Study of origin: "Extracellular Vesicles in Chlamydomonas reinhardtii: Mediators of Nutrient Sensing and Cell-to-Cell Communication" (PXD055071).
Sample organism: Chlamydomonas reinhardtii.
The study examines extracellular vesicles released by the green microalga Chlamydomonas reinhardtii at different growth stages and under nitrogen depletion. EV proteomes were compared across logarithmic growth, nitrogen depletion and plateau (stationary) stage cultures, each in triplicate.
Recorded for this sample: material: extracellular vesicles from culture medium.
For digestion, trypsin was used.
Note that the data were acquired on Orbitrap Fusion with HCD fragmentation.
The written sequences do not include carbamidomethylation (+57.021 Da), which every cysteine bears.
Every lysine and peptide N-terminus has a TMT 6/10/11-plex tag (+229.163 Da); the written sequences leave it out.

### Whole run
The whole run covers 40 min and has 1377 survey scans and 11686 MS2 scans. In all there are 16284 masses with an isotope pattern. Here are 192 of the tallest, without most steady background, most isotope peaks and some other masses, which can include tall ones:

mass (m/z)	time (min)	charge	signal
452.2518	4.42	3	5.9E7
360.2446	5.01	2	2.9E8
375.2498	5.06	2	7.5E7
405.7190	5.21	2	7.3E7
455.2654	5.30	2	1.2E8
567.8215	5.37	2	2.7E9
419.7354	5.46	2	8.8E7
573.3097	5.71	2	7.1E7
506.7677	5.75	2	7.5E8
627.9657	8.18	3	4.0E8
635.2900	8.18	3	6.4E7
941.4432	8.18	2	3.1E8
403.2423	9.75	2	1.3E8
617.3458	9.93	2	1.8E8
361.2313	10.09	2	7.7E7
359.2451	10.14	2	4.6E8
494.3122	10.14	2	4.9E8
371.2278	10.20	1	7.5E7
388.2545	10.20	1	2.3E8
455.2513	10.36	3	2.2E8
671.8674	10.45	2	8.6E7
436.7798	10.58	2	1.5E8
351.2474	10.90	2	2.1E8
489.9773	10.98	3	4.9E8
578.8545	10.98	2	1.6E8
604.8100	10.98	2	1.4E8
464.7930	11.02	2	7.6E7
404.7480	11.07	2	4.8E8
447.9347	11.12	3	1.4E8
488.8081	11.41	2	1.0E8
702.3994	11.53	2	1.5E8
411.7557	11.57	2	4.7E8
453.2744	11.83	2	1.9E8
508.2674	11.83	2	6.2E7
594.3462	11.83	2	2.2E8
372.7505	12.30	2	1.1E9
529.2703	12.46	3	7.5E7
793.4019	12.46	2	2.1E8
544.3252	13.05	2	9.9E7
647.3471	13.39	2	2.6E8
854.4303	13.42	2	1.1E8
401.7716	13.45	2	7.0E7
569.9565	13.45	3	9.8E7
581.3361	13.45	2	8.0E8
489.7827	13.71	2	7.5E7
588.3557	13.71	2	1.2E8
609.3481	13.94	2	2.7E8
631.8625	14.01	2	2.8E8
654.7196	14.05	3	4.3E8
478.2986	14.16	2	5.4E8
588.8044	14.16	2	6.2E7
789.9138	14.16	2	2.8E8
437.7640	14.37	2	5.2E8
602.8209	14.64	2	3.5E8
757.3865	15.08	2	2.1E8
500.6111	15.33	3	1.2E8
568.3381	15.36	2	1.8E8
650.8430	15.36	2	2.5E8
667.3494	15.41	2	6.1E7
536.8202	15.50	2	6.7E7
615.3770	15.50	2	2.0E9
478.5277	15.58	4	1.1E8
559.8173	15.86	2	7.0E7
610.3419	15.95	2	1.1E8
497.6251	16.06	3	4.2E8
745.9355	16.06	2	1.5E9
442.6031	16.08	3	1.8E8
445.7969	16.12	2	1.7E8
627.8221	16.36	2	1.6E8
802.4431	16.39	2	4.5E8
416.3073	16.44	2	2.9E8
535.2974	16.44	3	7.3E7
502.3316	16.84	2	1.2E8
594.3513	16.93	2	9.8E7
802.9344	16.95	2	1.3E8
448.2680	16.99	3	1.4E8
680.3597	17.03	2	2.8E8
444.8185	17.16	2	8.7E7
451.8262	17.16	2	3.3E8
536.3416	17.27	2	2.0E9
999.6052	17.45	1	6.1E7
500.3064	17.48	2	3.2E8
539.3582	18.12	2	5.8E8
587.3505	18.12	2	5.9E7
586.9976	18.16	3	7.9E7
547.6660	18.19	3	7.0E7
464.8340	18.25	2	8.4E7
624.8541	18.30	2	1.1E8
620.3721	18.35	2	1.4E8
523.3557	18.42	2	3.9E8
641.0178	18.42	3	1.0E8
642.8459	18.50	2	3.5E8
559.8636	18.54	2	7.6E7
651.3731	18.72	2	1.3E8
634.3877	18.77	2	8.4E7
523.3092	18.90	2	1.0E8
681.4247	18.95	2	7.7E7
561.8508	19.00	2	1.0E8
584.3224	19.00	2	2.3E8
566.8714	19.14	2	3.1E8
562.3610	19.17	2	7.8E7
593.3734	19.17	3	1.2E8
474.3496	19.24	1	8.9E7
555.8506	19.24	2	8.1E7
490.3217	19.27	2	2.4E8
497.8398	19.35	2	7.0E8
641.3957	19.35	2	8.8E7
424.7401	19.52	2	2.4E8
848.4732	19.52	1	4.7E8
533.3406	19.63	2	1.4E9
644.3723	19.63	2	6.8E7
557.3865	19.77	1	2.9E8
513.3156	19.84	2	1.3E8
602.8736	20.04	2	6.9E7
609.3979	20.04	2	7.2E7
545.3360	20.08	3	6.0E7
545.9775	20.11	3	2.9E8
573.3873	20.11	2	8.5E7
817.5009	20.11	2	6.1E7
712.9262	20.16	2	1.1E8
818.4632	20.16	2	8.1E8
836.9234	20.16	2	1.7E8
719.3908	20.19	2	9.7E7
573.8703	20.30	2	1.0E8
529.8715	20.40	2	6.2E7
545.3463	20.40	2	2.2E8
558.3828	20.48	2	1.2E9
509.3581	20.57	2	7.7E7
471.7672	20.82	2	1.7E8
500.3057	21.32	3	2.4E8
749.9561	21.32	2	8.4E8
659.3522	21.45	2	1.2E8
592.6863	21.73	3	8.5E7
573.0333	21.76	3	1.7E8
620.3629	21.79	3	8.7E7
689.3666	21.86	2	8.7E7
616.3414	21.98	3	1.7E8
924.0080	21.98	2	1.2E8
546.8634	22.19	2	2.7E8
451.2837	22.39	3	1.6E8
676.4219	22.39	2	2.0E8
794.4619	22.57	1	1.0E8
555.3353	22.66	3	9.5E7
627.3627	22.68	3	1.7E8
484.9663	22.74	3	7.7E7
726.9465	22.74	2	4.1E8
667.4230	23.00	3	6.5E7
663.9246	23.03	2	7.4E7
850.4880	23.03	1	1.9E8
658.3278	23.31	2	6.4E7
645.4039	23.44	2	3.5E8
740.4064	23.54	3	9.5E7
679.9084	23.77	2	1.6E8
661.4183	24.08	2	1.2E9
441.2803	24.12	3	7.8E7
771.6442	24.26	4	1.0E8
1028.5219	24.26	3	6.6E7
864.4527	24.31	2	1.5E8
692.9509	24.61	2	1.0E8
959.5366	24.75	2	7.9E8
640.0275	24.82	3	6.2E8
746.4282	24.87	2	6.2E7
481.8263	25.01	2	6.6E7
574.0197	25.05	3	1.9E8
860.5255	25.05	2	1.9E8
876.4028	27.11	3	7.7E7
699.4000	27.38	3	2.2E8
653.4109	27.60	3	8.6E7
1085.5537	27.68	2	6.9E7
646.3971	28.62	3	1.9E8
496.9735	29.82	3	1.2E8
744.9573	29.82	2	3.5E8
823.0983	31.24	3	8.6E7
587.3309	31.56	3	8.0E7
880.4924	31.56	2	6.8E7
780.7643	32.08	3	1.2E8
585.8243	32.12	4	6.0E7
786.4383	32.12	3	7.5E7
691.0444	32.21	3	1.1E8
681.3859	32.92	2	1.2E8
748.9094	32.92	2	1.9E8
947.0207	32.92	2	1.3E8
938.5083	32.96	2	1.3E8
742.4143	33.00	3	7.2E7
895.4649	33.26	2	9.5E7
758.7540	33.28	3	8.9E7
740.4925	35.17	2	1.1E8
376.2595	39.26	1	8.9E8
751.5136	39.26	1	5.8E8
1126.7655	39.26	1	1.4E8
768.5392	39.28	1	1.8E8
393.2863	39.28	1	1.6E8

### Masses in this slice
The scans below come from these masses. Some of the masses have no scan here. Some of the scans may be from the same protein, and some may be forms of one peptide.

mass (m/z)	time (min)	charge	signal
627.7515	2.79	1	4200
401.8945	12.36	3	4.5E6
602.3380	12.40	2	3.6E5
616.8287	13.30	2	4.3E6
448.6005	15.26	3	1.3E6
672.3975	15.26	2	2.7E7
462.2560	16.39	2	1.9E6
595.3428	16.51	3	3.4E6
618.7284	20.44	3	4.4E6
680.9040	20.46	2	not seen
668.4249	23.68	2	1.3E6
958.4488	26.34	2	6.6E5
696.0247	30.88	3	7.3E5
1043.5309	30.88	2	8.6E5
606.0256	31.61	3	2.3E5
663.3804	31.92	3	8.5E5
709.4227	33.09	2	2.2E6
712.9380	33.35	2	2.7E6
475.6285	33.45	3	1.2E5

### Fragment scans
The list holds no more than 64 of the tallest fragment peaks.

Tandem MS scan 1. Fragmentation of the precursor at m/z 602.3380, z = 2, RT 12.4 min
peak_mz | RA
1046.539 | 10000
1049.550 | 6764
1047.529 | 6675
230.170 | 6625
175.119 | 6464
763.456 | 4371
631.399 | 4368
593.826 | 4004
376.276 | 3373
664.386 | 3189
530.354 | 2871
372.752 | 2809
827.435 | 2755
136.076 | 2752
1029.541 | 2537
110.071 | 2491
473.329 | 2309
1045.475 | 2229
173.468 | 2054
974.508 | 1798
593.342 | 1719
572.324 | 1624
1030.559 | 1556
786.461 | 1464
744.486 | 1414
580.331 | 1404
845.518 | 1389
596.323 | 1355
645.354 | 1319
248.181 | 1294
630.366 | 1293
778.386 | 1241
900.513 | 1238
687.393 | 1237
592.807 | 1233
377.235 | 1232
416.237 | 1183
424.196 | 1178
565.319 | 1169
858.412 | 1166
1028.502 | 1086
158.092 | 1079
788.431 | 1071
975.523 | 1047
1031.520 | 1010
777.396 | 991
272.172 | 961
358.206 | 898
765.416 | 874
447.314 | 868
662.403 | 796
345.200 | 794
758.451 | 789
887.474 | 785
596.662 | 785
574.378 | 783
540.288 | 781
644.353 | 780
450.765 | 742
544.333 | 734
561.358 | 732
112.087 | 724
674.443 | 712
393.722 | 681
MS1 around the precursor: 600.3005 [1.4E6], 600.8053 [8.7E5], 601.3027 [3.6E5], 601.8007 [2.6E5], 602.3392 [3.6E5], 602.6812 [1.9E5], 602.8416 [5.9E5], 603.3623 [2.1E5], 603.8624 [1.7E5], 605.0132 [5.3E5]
Proposed sequence: FSTVVHER
Assignment confidence: confident
Source protein: Catalase (CHLRE_09g417150v5, A8J537)
Labelled peaks:
* 230.170 = tag ion
* 175.119 = y1
* 763.456 = b5
* 593.826 = precursor-NH3 2+
* 664.386 = b4
* 827.435 = y7
* 1029.541 = b7
* 110.071 = immonium H
* 593.342 = precursor-H2O 2+
* 900.513 = b6
* 377.235 = b1
* 424.196 = y3-NH3
* 565.319 = b3
* 158.092 = y1-NH3
* 540.288 = y4
* 450.765 = b6 2+
* 112.087 = immonium R-NH3

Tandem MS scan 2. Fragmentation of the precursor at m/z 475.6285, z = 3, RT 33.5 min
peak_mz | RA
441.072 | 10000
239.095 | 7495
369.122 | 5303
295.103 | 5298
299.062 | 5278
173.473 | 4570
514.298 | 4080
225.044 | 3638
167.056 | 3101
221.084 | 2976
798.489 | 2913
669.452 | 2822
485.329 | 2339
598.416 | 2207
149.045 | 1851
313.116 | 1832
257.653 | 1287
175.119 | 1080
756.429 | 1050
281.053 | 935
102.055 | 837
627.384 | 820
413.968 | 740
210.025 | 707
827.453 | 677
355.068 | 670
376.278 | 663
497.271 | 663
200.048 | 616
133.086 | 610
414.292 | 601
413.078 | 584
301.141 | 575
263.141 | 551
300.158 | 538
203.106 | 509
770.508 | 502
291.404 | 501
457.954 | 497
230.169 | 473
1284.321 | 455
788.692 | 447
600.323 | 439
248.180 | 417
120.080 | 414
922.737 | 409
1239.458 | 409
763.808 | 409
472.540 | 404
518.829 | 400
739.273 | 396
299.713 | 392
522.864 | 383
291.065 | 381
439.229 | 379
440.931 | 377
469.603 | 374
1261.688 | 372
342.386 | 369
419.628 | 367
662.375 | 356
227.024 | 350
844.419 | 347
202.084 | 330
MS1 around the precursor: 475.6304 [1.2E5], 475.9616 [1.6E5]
Proposed sequence: LAALAELPLER
Assignment confidence: confident
Source protein: SAP domain-containing protein (CHLRE_15g635650v5, A0A0M5MUP5)
Labelled peaks:
* 514.298 = y4
* 798.489 = b6
* 669.452 = b5
* 485.329 = b3
* 598.416 = b4
* 257.653 = y4 2+
* 175.119 = y1
* 756.429 = y6
* 102.055 = immonium E
* 627.384 = y5
* 827.453 = y7
* 497.271 = y4-NH3
* 414.292 = b2
* 230.169 = tag ion

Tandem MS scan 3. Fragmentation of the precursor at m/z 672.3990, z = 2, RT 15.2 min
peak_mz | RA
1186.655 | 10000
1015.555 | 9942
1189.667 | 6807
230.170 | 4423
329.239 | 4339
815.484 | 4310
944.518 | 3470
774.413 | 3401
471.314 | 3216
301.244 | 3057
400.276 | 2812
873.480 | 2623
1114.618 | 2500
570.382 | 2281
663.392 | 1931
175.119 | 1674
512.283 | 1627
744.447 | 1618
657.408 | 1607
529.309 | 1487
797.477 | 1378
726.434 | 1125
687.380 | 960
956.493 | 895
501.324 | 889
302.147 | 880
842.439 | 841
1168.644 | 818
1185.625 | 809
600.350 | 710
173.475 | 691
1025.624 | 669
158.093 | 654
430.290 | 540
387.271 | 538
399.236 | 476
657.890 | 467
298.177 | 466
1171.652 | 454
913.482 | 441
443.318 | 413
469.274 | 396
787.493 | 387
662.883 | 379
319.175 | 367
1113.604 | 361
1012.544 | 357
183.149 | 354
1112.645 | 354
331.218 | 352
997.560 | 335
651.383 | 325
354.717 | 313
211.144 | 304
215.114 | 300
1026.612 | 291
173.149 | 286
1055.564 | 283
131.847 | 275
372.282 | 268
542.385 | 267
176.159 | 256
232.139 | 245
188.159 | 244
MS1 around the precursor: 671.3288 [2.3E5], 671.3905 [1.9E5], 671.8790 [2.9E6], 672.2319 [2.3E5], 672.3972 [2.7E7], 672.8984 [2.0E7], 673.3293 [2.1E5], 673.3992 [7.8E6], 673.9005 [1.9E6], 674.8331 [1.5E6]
Proposed sequence: VAAVSSAPLSGR
Assignment confidence: confident
Source protein: Catalase (CHLRE_09g417150v5, A8J537)
Labelled peaks:
* 1015.555 = y11
* 230.170 = tag ion
* 329.239 = b1
* 815.484 = b7
* 944.518 = y10
* 774.413 = y8
* 471.314 = b3
* 301.244 = a1
* 400.276 = b2
* 873.480 = y9
* 570.382 = b4
* 663.392 = precursor-H2O 2+
* 175.119 = y1
* 512.283 = y5-NH3
* 744.447 = b6
* 657.408 = b5
* 529.309 = y5
* 797.477 = b7-H2O
* 726.434 = b6-H2O
* 687.380 = y7
* 302.147 = y3-NH3
* 600.350 = y6
* 1025.624 = b9
* 158.093 = y1-NH3
* 298.177 = int PLS
* 443.318 = a3
* 787.493 = a7
* 319.175 = y3
* 183.149 = int PL-CO
* 1112.645 = b10
* 211.144 = int PL
* 215.114 = y2-NH3
* 372.282 = a2
* 542.385 = a4
* 232.139 = y2
Likely interfering peptide: TVAPGGEDVLR (2+, m/z 671.88): y3 387.271, b2 430.290, b3 501.324, y8 842.439, y9 913.482, b8 956.493, y10 1012.544, b9 1055.564, b10 1168.644

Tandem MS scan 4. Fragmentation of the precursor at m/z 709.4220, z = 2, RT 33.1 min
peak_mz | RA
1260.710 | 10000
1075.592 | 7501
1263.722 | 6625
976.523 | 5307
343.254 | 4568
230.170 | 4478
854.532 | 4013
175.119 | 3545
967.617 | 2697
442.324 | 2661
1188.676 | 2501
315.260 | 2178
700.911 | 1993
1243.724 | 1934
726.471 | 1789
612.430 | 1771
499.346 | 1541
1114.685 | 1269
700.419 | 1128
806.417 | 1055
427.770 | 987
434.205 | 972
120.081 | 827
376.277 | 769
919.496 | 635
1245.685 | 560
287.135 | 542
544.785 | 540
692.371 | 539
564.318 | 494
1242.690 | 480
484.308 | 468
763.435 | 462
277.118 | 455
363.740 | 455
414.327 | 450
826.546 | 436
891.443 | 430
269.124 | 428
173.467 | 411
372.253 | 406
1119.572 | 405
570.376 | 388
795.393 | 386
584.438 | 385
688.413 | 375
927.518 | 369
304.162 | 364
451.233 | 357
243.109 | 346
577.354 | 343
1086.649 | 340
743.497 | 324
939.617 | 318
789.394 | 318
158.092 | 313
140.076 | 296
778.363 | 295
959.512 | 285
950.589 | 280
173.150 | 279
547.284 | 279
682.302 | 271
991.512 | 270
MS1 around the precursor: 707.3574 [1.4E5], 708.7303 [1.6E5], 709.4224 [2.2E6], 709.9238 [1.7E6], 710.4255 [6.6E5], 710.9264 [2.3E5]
Proposed sequence: LVGLNQLFER
Assignment confidence: confident
Source protein: Uncharacterized protein (CHLRE_11g474950v5, A0A2K3D896)
Labelled peaks:
* 1075.592 = y9
* 976.523 = y8
* 343.254 = b1
* 230.170 = tag ion
* 854.532 = b6
* 175.119 = y1
* 967.617 = b7
* 442.324 = b2
* 315.260 = a1
* 700.911 = precursor-NH3 2+
* 1243.724 = b9
* 726.471 = b5
* 612.430 = b4
* 499.346 = b3
* 1114.685 = b8
* 700.419 = precursor-H2O 2+
* 806.417 = y6
* 434.205 = y3-NH3
* 120.081 = immonium F
* 919.496 = y7
* 287.135 = y2-NH3
* 692.371 = y5
* 564.318 = y4
* 277.118 = int FE
* 414.327 = a2
* 584.438 = a4
* 304.162 = y2
* 451.233 = y3
* 243.109 = int NQ
* 939.617 = a7
* 789.394 = y6-NH3
* 158.092 = y1-NH3
* 950.589 = b7-NH3
* 547.284 = y4-NH3

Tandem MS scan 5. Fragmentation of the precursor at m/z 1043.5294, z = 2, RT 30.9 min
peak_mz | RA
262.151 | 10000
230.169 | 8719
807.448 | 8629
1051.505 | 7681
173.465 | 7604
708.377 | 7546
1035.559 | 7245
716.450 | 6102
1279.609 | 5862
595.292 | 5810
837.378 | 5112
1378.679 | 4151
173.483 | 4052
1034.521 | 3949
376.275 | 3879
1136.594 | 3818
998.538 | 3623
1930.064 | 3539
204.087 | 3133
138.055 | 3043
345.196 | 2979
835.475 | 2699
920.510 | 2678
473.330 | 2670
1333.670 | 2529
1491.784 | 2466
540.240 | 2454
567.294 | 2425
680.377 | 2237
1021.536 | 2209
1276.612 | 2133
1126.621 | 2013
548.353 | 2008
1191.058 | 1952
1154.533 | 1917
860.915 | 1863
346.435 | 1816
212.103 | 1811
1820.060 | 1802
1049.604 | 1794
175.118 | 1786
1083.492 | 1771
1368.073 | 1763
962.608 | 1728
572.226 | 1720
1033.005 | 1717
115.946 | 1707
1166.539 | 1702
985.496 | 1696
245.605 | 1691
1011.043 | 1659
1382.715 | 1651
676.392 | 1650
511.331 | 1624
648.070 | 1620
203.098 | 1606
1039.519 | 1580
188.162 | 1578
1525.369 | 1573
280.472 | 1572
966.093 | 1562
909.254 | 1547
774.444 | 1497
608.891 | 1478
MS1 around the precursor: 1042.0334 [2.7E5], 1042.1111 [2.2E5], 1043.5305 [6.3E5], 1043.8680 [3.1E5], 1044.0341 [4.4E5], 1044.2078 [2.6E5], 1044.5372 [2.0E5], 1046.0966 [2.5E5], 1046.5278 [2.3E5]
Proposed sequence: DSYLVLDTLPAEYDSR
Assignment confidence: confident
Source protein: AAA+ ATPase domain-containing protein (CHLRE_10g439150v5, A8IIP7)
Labelled peaks:
* 262.151 = y2
* 230.169 = tag ion
* 807.448 = b5
* 1051.505 = y9
* 708.377 = b4
* 1035.559 = b7
* 1279.609 = y11
* 595.292 = b3
* 837.378 = y7
* 1378.679 = y12
* 1034.521 = precursor-H2O 2+
* 1136.594 = b8
* 345.196 = b1
* 1491.784 = y13
* 540.240 = y4
* 567.294 = a3
* 680.377 = a4
* 175.118 = y1
* 1166.539 = y10

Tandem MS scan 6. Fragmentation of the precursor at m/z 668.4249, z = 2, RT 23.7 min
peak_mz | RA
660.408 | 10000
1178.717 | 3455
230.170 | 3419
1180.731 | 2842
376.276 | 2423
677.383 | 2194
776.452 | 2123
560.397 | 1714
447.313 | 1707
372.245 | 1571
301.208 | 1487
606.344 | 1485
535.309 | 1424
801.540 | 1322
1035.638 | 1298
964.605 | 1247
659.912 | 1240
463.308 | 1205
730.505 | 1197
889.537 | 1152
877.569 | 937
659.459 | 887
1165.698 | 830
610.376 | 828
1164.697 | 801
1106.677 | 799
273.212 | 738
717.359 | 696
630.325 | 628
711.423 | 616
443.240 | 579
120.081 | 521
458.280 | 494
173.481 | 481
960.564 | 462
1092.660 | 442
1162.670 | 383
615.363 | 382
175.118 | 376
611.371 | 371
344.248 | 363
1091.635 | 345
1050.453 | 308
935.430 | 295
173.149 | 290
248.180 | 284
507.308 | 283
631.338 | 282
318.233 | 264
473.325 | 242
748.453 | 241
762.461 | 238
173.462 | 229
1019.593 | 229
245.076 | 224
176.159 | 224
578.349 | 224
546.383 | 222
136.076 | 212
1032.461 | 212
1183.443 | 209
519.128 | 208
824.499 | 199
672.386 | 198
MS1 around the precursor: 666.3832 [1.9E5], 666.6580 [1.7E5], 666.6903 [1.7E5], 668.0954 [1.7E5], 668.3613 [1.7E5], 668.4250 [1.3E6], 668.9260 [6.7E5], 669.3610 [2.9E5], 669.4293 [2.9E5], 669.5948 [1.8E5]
Proposed sequence: AAYAAVLAK
Assignment confidence: confident
Source protein: SAP domain-containing protein (CHLRE_15g635650v5, A0A0M5MUP5)
Labelled peaks:
* 230.170 = tag ion
* 376.276 = y1
* 677.383 = b5
* 776.452 = b6
* 560.397 = y3
* 447.313 = y2
* 372.245 = b2
* 301.208 = b1
* 606.344 = b4
* 535.309 = b3
* 801.540 = y6
* 1035.638 = y8
* 964.605 = y7
* 659.912 = precursor-NH3 2+
* 730.505 = y5
* 889.537 = b7
* 273.212 = a1
* 344.248 = a2
* 507.308 = a3
* 748.453 = a6
* 578.349 = a4
* 136.076 = immonium Y

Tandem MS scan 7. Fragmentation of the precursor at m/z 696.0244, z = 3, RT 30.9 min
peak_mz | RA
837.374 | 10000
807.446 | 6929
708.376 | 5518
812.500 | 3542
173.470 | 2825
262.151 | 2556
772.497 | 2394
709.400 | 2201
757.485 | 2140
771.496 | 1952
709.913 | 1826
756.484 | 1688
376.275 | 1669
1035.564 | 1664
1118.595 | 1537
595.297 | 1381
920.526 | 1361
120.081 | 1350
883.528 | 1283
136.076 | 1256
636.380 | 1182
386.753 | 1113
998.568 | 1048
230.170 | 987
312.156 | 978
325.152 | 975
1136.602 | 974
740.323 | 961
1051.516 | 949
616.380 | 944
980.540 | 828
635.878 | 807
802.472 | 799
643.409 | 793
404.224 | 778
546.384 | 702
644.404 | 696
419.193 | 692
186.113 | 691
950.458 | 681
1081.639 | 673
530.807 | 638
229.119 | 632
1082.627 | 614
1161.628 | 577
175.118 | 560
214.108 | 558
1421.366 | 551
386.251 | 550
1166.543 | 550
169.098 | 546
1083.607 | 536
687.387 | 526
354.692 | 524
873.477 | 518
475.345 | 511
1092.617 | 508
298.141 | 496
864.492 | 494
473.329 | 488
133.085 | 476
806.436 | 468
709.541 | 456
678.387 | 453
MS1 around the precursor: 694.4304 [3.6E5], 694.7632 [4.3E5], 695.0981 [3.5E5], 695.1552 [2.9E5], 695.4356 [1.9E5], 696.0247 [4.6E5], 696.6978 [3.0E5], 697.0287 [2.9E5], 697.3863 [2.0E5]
Same neutral mass as scan 5, in a different charge state and at about the same time. Recurring here: that scan's b5, b7, b8, y1, y2, y7, y9 and y10.
Proposed sequence: DSYLVLDTLPAEYDSR
Assignment confidence: confident
Source protein: AAA+ ATPase domain-containing protein (CHLRE_10g439150v5, A8IIP7)
Labelled peaks:
* 837.374 = y7
* 807.446 = b5
* 708.376 = b4
* 262.151 = y2
* 1035.564 = b7
* 1118.595 = b8-H2O
* 595.297 = b3
* 920.526 = b6
* 136.076 = immonium Y
* 230.170 = tag ion
* 1136.602 = b8
* 740.323 = y6
* 1051.516 = y9
* 419.193 = y7 2+
* 950.458 = y8
* 229.119 = int LD
* 175.118 = y1
* 1166.543 = y10
* 169.098 = int PA
* 298.141 = int PAE

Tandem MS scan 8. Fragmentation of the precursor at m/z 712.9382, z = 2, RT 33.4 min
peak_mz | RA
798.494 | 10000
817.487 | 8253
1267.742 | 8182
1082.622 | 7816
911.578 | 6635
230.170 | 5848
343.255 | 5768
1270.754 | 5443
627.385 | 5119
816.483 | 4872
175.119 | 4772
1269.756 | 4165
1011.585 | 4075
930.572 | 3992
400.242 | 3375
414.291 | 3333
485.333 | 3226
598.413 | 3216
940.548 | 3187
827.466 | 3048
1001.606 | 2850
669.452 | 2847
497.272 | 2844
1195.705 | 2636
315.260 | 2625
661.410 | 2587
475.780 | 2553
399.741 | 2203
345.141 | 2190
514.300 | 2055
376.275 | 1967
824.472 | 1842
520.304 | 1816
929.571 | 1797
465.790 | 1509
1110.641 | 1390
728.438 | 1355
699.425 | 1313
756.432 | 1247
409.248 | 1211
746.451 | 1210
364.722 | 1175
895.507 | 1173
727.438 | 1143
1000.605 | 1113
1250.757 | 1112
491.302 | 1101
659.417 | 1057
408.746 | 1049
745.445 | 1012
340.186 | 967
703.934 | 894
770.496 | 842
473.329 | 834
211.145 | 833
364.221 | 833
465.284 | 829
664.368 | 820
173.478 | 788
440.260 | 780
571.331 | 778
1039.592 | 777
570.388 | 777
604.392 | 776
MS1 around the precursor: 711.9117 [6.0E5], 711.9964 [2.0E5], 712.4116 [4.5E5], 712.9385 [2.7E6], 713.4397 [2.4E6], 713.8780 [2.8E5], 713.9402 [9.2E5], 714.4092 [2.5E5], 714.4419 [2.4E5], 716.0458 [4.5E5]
Same neutral mass as scan 2, in a different charge state and at about the same time. Recurring here: scan 2's b4, b5, b6, y1, y4, y5, y6 and y7.
Proposed sequence: LAALAELPLER
Assignment confidence: confident
Source protein: SAP domain-containing protein (CHLRE_15g635650v5, A0A0M5MUP5)
Labelled peaks:
* 798.494 = b6
* 1082.622 = y10
* 911.578 = b7
* 230.170 = tag ion
* 343.255 = b1
* 627.385 = y5
* 175.119 = y1
* 1011.585 = y9
* 414.291 = b2
* 485.333 = b3
* 598.413 = b4
* 940.548 = y8
* 827.466 = y7
* 669.452 = b5
* 497.272 = y4-NH3
* 315.260 = a1
* 514.300 = y4
* 756.432 = y6
* 1250.757 = b10
* 340.186 = int ELP
* 703.934 = precursor-H2O 2+
* 770.496 = a6
* 211.145 = int LP

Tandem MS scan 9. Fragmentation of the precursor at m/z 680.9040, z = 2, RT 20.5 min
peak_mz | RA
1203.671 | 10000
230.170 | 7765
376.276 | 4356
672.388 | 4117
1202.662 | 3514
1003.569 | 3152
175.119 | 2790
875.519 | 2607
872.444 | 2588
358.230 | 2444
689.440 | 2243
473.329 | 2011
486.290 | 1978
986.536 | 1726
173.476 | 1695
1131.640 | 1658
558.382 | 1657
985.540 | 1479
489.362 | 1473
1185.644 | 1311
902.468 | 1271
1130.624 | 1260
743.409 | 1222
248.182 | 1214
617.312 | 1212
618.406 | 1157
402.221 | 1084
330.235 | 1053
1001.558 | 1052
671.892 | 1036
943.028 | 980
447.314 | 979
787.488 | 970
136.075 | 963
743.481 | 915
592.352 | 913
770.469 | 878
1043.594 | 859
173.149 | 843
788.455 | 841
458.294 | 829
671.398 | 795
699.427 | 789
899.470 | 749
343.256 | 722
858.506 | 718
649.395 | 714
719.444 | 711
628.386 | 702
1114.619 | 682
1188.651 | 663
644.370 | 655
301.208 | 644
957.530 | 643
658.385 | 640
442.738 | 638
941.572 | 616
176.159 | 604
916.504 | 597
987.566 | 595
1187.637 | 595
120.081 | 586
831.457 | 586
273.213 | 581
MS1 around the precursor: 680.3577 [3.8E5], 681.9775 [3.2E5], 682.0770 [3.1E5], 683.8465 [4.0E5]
Proposed sequence: QQWAELK
Assignment confidence: confident
Source protein: Pre-mRNA-processing factor 19 (CHLRE_02g073650v5, A8I9S6)
Labelled peaks:
* 230.170 = tag ion
* 376.276 = y1
* 672.388 = precursor-NH3 2+
* 1003.569 = y6
* 875.519 = y5
* 872.444 = b5
* 358.230 = b1
* 689.440 = y4
* 486.290 = b2
* 986.536 = y6-NH3
* 985.540 = b6
* 489.362 = y2
* 743.409 = b4
* 618.406 = y3
* 330.235 = a1
* 671.892 = precursor-H2O 2+
* 458.294 = a2
* 858.506 = y5-NH3
* 644.370 = a3

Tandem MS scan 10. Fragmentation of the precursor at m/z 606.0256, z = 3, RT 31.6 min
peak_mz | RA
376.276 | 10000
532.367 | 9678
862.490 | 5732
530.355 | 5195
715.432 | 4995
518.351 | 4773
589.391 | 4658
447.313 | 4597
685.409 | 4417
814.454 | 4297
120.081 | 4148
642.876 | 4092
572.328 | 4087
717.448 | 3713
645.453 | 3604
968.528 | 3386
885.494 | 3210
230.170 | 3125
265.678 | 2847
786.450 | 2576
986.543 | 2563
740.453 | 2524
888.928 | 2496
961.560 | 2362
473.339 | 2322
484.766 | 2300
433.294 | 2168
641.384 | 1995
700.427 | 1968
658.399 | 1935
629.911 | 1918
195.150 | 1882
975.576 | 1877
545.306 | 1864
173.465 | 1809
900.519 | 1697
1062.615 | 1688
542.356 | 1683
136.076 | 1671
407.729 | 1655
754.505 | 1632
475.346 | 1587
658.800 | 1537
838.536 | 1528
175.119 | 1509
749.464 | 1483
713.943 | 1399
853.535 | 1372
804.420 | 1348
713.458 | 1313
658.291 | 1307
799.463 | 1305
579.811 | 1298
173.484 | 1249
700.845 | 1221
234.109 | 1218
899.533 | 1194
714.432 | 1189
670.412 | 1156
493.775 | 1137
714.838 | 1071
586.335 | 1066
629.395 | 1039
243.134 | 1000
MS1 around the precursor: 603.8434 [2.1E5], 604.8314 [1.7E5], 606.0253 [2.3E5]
Proposed sequence: AEAALEATLQAAAK
Assignment confidence: confident
Source protein: SAP domain-containing protein (CHLRE_15g635650v5, A0A0M5MUP5)
Labelled peaks:
* 376.276 = y1
* 518.351 = y3
* 589.391 = y4
* 447.313 = y2
* 685.409 = b5
* 814.454 = b6
* 572.328 = b4
* 717.448 = y5
* 968.528 = b8-H2O
* 885.494 = b7
* 230.170 = tag ion
* 986.543 = b8
* 700.427 = y5-NH3
* 658.399 = y11 2+

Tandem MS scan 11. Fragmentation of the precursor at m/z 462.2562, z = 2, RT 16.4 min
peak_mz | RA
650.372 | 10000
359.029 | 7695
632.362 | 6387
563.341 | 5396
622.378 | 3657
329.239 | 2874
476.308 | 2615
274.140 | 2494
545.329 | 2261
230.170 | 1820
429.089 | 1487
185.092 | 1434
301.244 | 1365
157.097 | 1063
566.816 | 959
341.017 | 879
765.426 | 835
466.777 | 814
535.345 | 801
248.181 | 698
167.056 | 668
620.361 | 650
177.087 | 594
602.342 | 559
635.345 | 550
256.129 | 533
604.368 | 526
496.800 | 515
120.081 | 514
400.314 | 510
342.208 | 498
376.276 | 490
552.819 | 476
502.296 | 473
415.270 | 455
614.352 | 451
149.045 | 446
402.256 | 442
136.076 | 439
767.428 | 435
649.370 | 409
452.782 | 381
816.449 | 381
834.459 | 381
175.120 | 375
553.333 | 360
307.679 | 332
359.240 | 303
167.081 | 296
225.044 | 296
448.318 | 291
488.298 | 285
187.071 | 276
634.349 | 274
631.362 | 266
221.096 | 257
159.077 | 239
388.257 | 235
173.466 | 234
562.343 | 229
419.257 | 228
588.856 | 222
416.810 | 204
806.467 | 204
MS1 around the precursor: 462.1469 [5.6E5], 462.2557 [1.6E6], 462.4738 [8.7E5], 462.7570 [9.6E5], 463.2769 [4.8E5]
Proposed sequence: VFSSPSA
Assignment confidence: confident
Source protein: Pre-mRNA-processing factor 19 (CHLRE_02g073650v5, A8I9S6)
Labelled peaks:
* 650.372 = b4
* 632.362 = b4-H2O
* 563.341 = b3
* 622.378 = a4
* 329.239 = b1
* 476.308 = b2
* 274.140 = y3
* 545.329 = b3-H2O
* 230.170 = tag ion
* 185.092 = int SP
* 301.244 = a1
* 157.097 = int SP-CO
* 535.345 = a3
* 177.087 = y2
* 256.129 = y3-H2O
* 120.081 = immonium F
* 816.449 = b6-H2O
* 834.459 = b6
* 167.081 = int SP-H2O
* 159.077 = y2-H2O
* 806.467 = a6

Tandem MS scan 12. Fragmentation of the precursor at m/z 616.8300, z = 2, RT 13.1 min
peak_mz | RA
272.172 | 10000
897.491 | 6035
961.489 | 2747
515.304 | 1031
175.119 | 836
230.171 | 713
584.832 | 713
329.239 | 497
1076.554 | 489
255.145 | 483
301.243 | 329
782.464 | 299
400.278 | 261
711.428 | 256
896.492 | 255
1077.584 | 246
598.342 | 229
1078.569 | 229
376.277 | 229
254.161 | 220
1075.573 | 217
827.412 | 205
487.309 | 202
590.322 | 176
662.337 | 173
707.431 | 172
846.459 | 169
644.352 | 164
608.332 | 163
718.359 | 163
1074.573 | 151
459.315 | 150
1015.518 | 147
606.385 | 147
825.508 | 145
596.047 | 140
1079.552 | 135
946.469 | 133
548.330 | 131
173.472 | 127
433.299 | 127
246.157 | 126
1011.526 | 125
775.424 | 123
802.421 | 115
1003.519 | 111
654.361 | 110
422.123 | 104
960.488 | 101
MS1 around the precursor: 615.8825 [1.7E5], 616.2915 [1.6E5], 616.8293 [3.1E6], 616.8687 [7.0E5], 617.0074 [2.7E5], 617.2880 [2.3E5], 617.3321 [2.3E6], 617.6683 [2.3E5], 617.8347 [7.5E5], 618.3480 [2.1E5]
Proposed sequence: VADM(ox)LADPR
Assignment confidence: confident
Source protein: Catalase (CHLRE_09g417150v5, A8J537)
Labelled peaks:
* 272.172 = y2
* 897.491 = b7-CH4SO
* 961.489 = b7
* 515.304 = b3
* 175.119 = y1
* 230.171 = tag ion
* 584.832 = precursor-CH4SO 2+
* 329.239 = b1
* 255.145 = y2-NH3
* 301.243 = a1
* 782.464 = b6-CH4SO
* 400.278 = b2
* 711.428 = b5-CH4SO
* 598.342 = b4-CH4SO
* 254.161 = y2-H2O
* 487.309 = a3
* 662.337 = b4
* 846.459 = b6
* 718.359 = y6
* 775.424 = b5
* 654.361 = y6-CH4SO

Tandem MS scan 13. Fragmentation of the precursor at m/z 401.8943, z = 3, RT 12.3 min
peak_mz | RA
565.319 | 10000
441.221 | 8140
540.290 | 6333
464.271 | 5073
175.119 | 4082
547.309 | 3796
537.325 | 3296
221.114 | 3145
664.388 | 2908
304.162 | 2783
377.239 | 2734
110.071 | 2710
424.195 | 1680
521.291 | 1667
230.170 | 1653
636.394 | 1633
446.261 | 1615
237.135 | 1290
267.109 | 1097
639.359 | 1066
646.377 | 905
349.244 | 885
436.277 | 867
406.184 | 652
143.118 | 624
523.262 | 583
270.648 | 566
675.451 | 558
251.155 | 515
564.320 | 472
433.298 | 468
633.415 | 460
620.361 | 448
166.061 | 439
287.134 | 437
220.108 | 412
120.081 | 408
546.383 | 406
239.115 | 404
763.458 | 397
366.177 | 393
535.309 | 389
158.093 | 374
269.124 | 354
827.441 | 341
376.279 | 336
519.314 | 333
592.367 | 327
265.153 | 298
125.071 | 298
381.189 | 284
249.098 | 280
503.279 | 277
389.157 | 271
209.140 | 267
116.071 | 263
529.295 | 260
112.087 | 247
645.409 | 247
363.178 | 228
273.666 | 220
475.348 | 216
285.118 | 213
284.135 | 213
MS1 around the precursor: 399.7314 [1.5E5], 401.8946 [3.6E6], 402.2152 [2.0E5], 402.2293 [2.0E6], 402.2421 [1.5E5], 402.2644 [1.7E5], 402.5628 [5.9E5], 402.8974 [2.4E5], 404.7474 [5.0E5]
The same neutral mass as scan 1, at another charge and at about the same time. The peaks in common include scan 1's b1, b3, b4, b5, y1, y4 and y7.
Proposed sequence: FSTVVHER
Assignment confidence: confident
Source protein: Catalase (CHLRE_09g417150v5, A8J537)
Labelled peaks:
* 565.319 = b3
* 441.221 = y3
* 540.290 = y4
* 464.271 = b2
* 175.119 = y1
* 547.309 = b3-H2O
* 537.325 = a3
* 221.114 = y3 2+
* 664.388 = b4
* 304.162 = y2
* 377.239 = b1
* 110.071 = immonium H
* 424.195 = y3-NH3
* 230.170 = tag ion
* 636.394 = a4
* 446.261 = b2-H2O
* 237.135 = int VH
* 267.109 = int HE
* 639.359 = y5
* 646.377 = b4-H2O
* 349.244 = a1
* 436.277 = a2
* 523.262 = y4-NH3
* 270.648 = y4 2+
* 287.134 = y2-NH3
* 120.081 = immonium F
* 239.115 = int HE-CO
* 763.458 = b5
* 366.177 = int VHE
* 158.093 = y1-NH3
* 827.441 = y7
* 249.098 = int HE-H2O
* 209.140 = int VH-CO
* 112.087 = immonium R-NH3

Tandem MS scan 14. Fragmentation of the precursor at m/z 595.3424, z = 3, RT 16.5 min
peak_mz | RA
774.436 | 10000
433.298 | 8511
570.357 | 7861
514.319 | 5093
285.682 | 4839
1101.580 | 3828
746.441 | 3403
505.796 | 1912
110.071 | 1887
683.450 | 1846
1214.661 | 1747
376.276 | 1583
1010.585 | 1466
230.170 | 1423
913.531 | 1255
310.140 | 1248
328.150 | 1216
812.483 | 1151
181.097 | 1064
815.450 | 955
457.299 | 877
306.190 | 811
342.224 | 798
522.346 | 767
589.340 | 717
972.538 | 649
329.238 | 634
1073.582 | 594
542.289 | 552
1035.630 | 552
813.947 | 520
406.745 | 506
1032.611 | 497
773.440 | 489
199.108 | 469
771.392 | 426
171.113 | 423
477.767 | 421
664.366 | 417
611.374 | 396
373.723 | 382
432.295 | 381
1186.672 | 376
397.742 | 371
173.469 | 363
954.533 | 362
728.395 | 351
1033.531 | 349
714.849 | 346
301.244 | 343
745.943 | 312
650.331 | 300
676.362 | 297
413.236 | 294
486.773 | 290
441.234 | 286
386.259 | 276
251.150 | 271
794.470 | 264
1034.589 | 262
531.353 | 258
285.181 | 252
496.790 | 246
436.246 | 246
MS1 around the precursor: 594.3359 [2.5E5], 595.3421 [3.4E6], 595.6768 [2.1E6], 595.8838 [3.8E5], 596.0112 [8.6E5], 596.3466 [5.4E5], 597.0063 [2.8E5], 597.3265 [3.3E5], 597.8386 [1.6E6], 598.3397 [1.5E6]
Proposed sequence: VGAGPYPTEIHGK
Assignment confidence: confident
Source protein: Adenylosuccinate synthetase, chloroplastic (PURA, A8IW34)
Labelled peaks:
* 774.436 = b6
* 433.298 = y2
* 570.357 = y3
* 514.319 = b4
* 285.682 = y3 2+
* 1101.580 = b9
* 746.441 = a6
* 505.796 = y7 2+
* 110.071 = immonium H
* 1214.661 = b10
* 376.276 = y1
* 1010.585 = y7
* 230.170 = tag ion
* 913.531 = y6
* 310.140 = int PTE-H2O
* 328.150 = int PTE
* 812.483 = y5
* 181.097 = int PT-H2O
* 457.299 = b3
* 342.224 = y4 2+
* 589.340 = precursor-H2O 3+
* 972.538 = b8
* 329.238 = b1
* 1073.582 = a9
* 406.745 = y5 2+
* 199.108 = int PT
* 171.113 = int PT-CO
* 664.366 = y10 2+
* 611.374 = b5
* 1186.672 = a10
* 397.742 = y5-H2O 2+
* 954.533 = b8-H2O
* 728.395 = y12 2+
* 301.244 = a1
* 676.362 = b11 2+
* 441.234 = int PTEI
* 386.259 = b2
* 251.150 = int IH
* 794.470 = y5-H2O
* 496.790 = y7-H2O 2+

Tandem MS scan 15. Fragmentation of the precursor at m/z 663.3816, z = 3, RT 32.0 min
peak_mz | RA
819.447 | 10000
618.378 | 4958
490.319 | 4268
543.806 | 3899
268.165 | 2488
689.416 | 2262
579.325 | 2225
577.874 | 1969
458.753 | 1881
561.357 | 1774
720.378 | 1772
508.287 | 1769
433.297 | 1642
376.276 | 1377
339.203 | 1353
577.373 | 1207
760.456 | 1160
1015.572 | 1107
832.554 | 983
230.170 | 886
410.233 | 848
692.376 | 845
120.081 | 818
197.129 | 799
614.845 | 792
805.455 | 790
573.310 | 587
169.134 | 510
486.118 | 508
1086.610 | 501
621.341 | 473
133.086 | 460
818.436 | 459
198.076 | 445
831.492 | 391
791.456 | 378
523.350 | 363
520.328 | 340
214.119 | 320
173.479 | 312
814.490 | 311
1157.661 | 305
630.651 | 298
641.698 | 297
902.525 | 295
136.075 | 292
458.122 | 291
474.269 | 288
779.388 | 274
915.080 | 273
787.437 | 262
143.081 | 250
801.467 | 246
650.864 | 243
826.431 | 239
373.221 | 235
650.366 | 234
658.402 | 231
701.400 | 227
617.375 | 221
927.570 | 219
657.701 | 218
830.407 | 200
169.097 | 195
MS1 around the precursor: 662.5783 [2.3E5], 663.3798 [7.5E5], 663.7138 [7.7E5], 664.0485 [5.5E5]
Proposed sequence: DLDFVPVAAAAAGAGGK
Assignment confidence: confident
Source protein: Uncharacterized protein (CHLRE_03g170350v5, A0A2K3DX15)
Labelled peaks:
* 819.447 = b5
* 618.378 = y5
* 490.319 = y3
* 268.165 = int PVA
* 689.416 = y6
* 561.357 = y4
* 720.378 = b4
* 433.297 = y2
* 376.276 = y1
* 339.203 = int PVAA
* 760.456 = y7
* 1015.572 = b7
* 230.170 = tag ion
* 120.081 = immonium F
* 197.129 = int VP
* 573.310 = b3
* 169.134 = int VP-CO
* 1086.610 = b8
* 831.492 = y8
* 791.456 = a5
* 214.119 = int AAA
* 902.525 = y9
* 143.081 = int AA
* 657.701 = precursor-NH3 3+

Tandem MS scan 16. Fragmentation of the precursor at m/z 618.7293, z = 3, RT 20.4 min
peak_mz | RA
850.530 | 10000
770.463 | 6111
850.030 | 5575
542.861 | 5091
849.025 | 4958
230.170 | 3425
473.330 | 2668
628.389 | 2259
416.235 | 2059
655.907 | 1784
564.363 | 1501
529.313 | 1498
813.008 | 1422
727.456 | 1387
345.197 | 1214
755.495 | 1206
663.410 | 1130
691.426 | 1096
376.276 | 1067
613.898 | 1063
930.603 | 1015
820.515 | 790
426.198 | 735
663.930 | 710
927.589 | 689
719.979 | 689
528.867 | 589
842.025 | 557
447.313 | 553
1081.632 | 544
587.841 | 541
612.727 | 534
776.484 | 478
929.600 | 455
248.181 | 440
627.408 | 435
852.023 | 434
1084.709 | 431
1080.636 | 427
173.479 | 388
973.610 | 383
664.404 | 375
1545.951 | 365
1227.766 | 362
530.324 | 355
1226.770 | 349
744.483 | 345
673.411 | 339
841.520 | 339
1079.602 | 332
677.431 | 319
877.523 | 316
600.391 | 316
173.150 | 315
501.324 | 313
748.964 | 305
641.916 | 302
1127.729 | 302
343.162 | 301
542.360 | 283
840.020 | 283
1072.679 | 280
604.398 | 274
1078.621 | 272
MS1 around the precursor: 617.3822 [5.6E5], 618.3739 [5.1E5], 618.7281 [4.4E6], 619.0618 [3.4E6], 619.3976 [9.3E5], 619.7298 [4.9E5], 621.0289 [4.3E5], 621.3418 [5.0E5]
Proposed sequence: DALVVKPEAPK
Assignment confidence: confident
Source protein: Adenylosuccinate synthetase, chloroplastic (PURA, A8IW34)
Labelled peaks:
* 770.463 = y5
* 542.861 = b6 2+
* 230.170 = tag ion
* 473.330 = y2
* 628.389 = b4
* 416.235 = b2
* 655.907 = b8 2+
* 564.363 = y6 2+
* 529.313 = b3
* 727.456 = b5
* 345.197 = b1
* 755.495 = y10 2+
* 691.426 = b9 2+
* 376.276 = y1
* 613.898 = y7 2+
* 927.589 = precursor 2+
* 719.979 = y9 2+
* 612.727 = precursor-H2O 3+
* 1084.709 = b6
* 673.411 = y4
* 600.391 = a4
* 501.324 = a3
* 1127.729 = y6

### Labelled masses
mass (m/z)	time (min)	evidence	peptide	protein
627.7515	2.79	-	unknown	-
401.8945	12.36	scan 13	FSTVVHER	Catalase (A8J537)
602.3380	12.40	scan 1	FSTVVHER	Catalase (A8J537)
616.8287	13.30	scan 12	VADM(ox)LADPR	Catalase (A8J537)
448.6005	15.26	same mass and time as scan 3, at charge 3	VAAVSSAPLSGR	Catalase (A8J537)
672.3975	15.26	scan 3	VAAVSSAPLSGR	Catalase (A8J537)
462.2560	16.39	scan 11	VFSSPSA	Pre-mRNA-processing factor 19 (A8I9S6)
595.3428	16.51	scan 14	VGAGPYPTEIHGK	PURA
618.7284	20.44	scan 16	DALVVKPEAPK	PURA
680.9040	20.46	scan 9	QQWAELK	Pre-mRNA-processing factor 19 (A8I9S6)
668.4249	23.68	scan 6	AAYAAVLAK	SAP domain-containing protein (A0A0M5MUP5)
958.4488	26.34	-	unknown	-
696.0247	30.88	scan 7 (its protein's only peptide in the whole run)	DSYLVLDTLPAEYDSR	AAA+ ATPase domain-containing protein (A8IIP7) (rests on one peptide)
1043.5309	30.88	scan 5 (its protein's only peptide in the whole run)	DSYLVLDTLPAEYDSR	AAA+ ATPase domain-containing protein (A8IIP7) (rests on one peptide)
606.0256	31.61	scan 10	AEAALEATLQAAAK	SAP domain-containing protein (A0A0M5MUP5)
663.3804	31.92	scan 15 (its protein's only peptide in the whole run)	DLDFVPVAAAAAGAGGK	Uncharacterized protein (A0A2K3DX15) (rests on one peptide)
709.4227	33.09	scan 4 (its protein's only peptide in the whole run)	LVGLNQLFER	Uncharacterized protein (A0A2K3D896) (rests on one peptide)
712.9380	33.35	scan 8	LAALAELPLER	SAP domain-containing protein (A0A0M5MUP5)
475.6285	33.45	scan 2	LAALAELPLER	SAP domain-containing protein (A0A0M5MUP5)

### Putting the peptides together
- Scans 1, 3, 12 and 13: 3 peptides of Catalase (CHLRE_09g417150v5, A8J537). These scans cover residues 103-110, 406-417 and 451-459 of its 493 residues.
- Scans 2, 6, 8 and 10: 3 peptides of SAP domain-containing protein (CHLRE_15g635650v5, A0A0M5MUP5). These scans cover residues 364-377, 587-597 and 950-958 of its 2794 residues.
- Scans 9 and 11: 2 peptides of Pre-mRNA-processing factor 19 (CHLRE_02g073650v5, A8I9S6). These scans cover residues 459-465 and 497-503 of its 503 residues.
- Scans 14 and 16: 2 peptides of Adenylosuccinate synthetase, chloroplastic (PURA, A8IW34). These scans cover residues 305-317 and 452-462 of its 463 residues.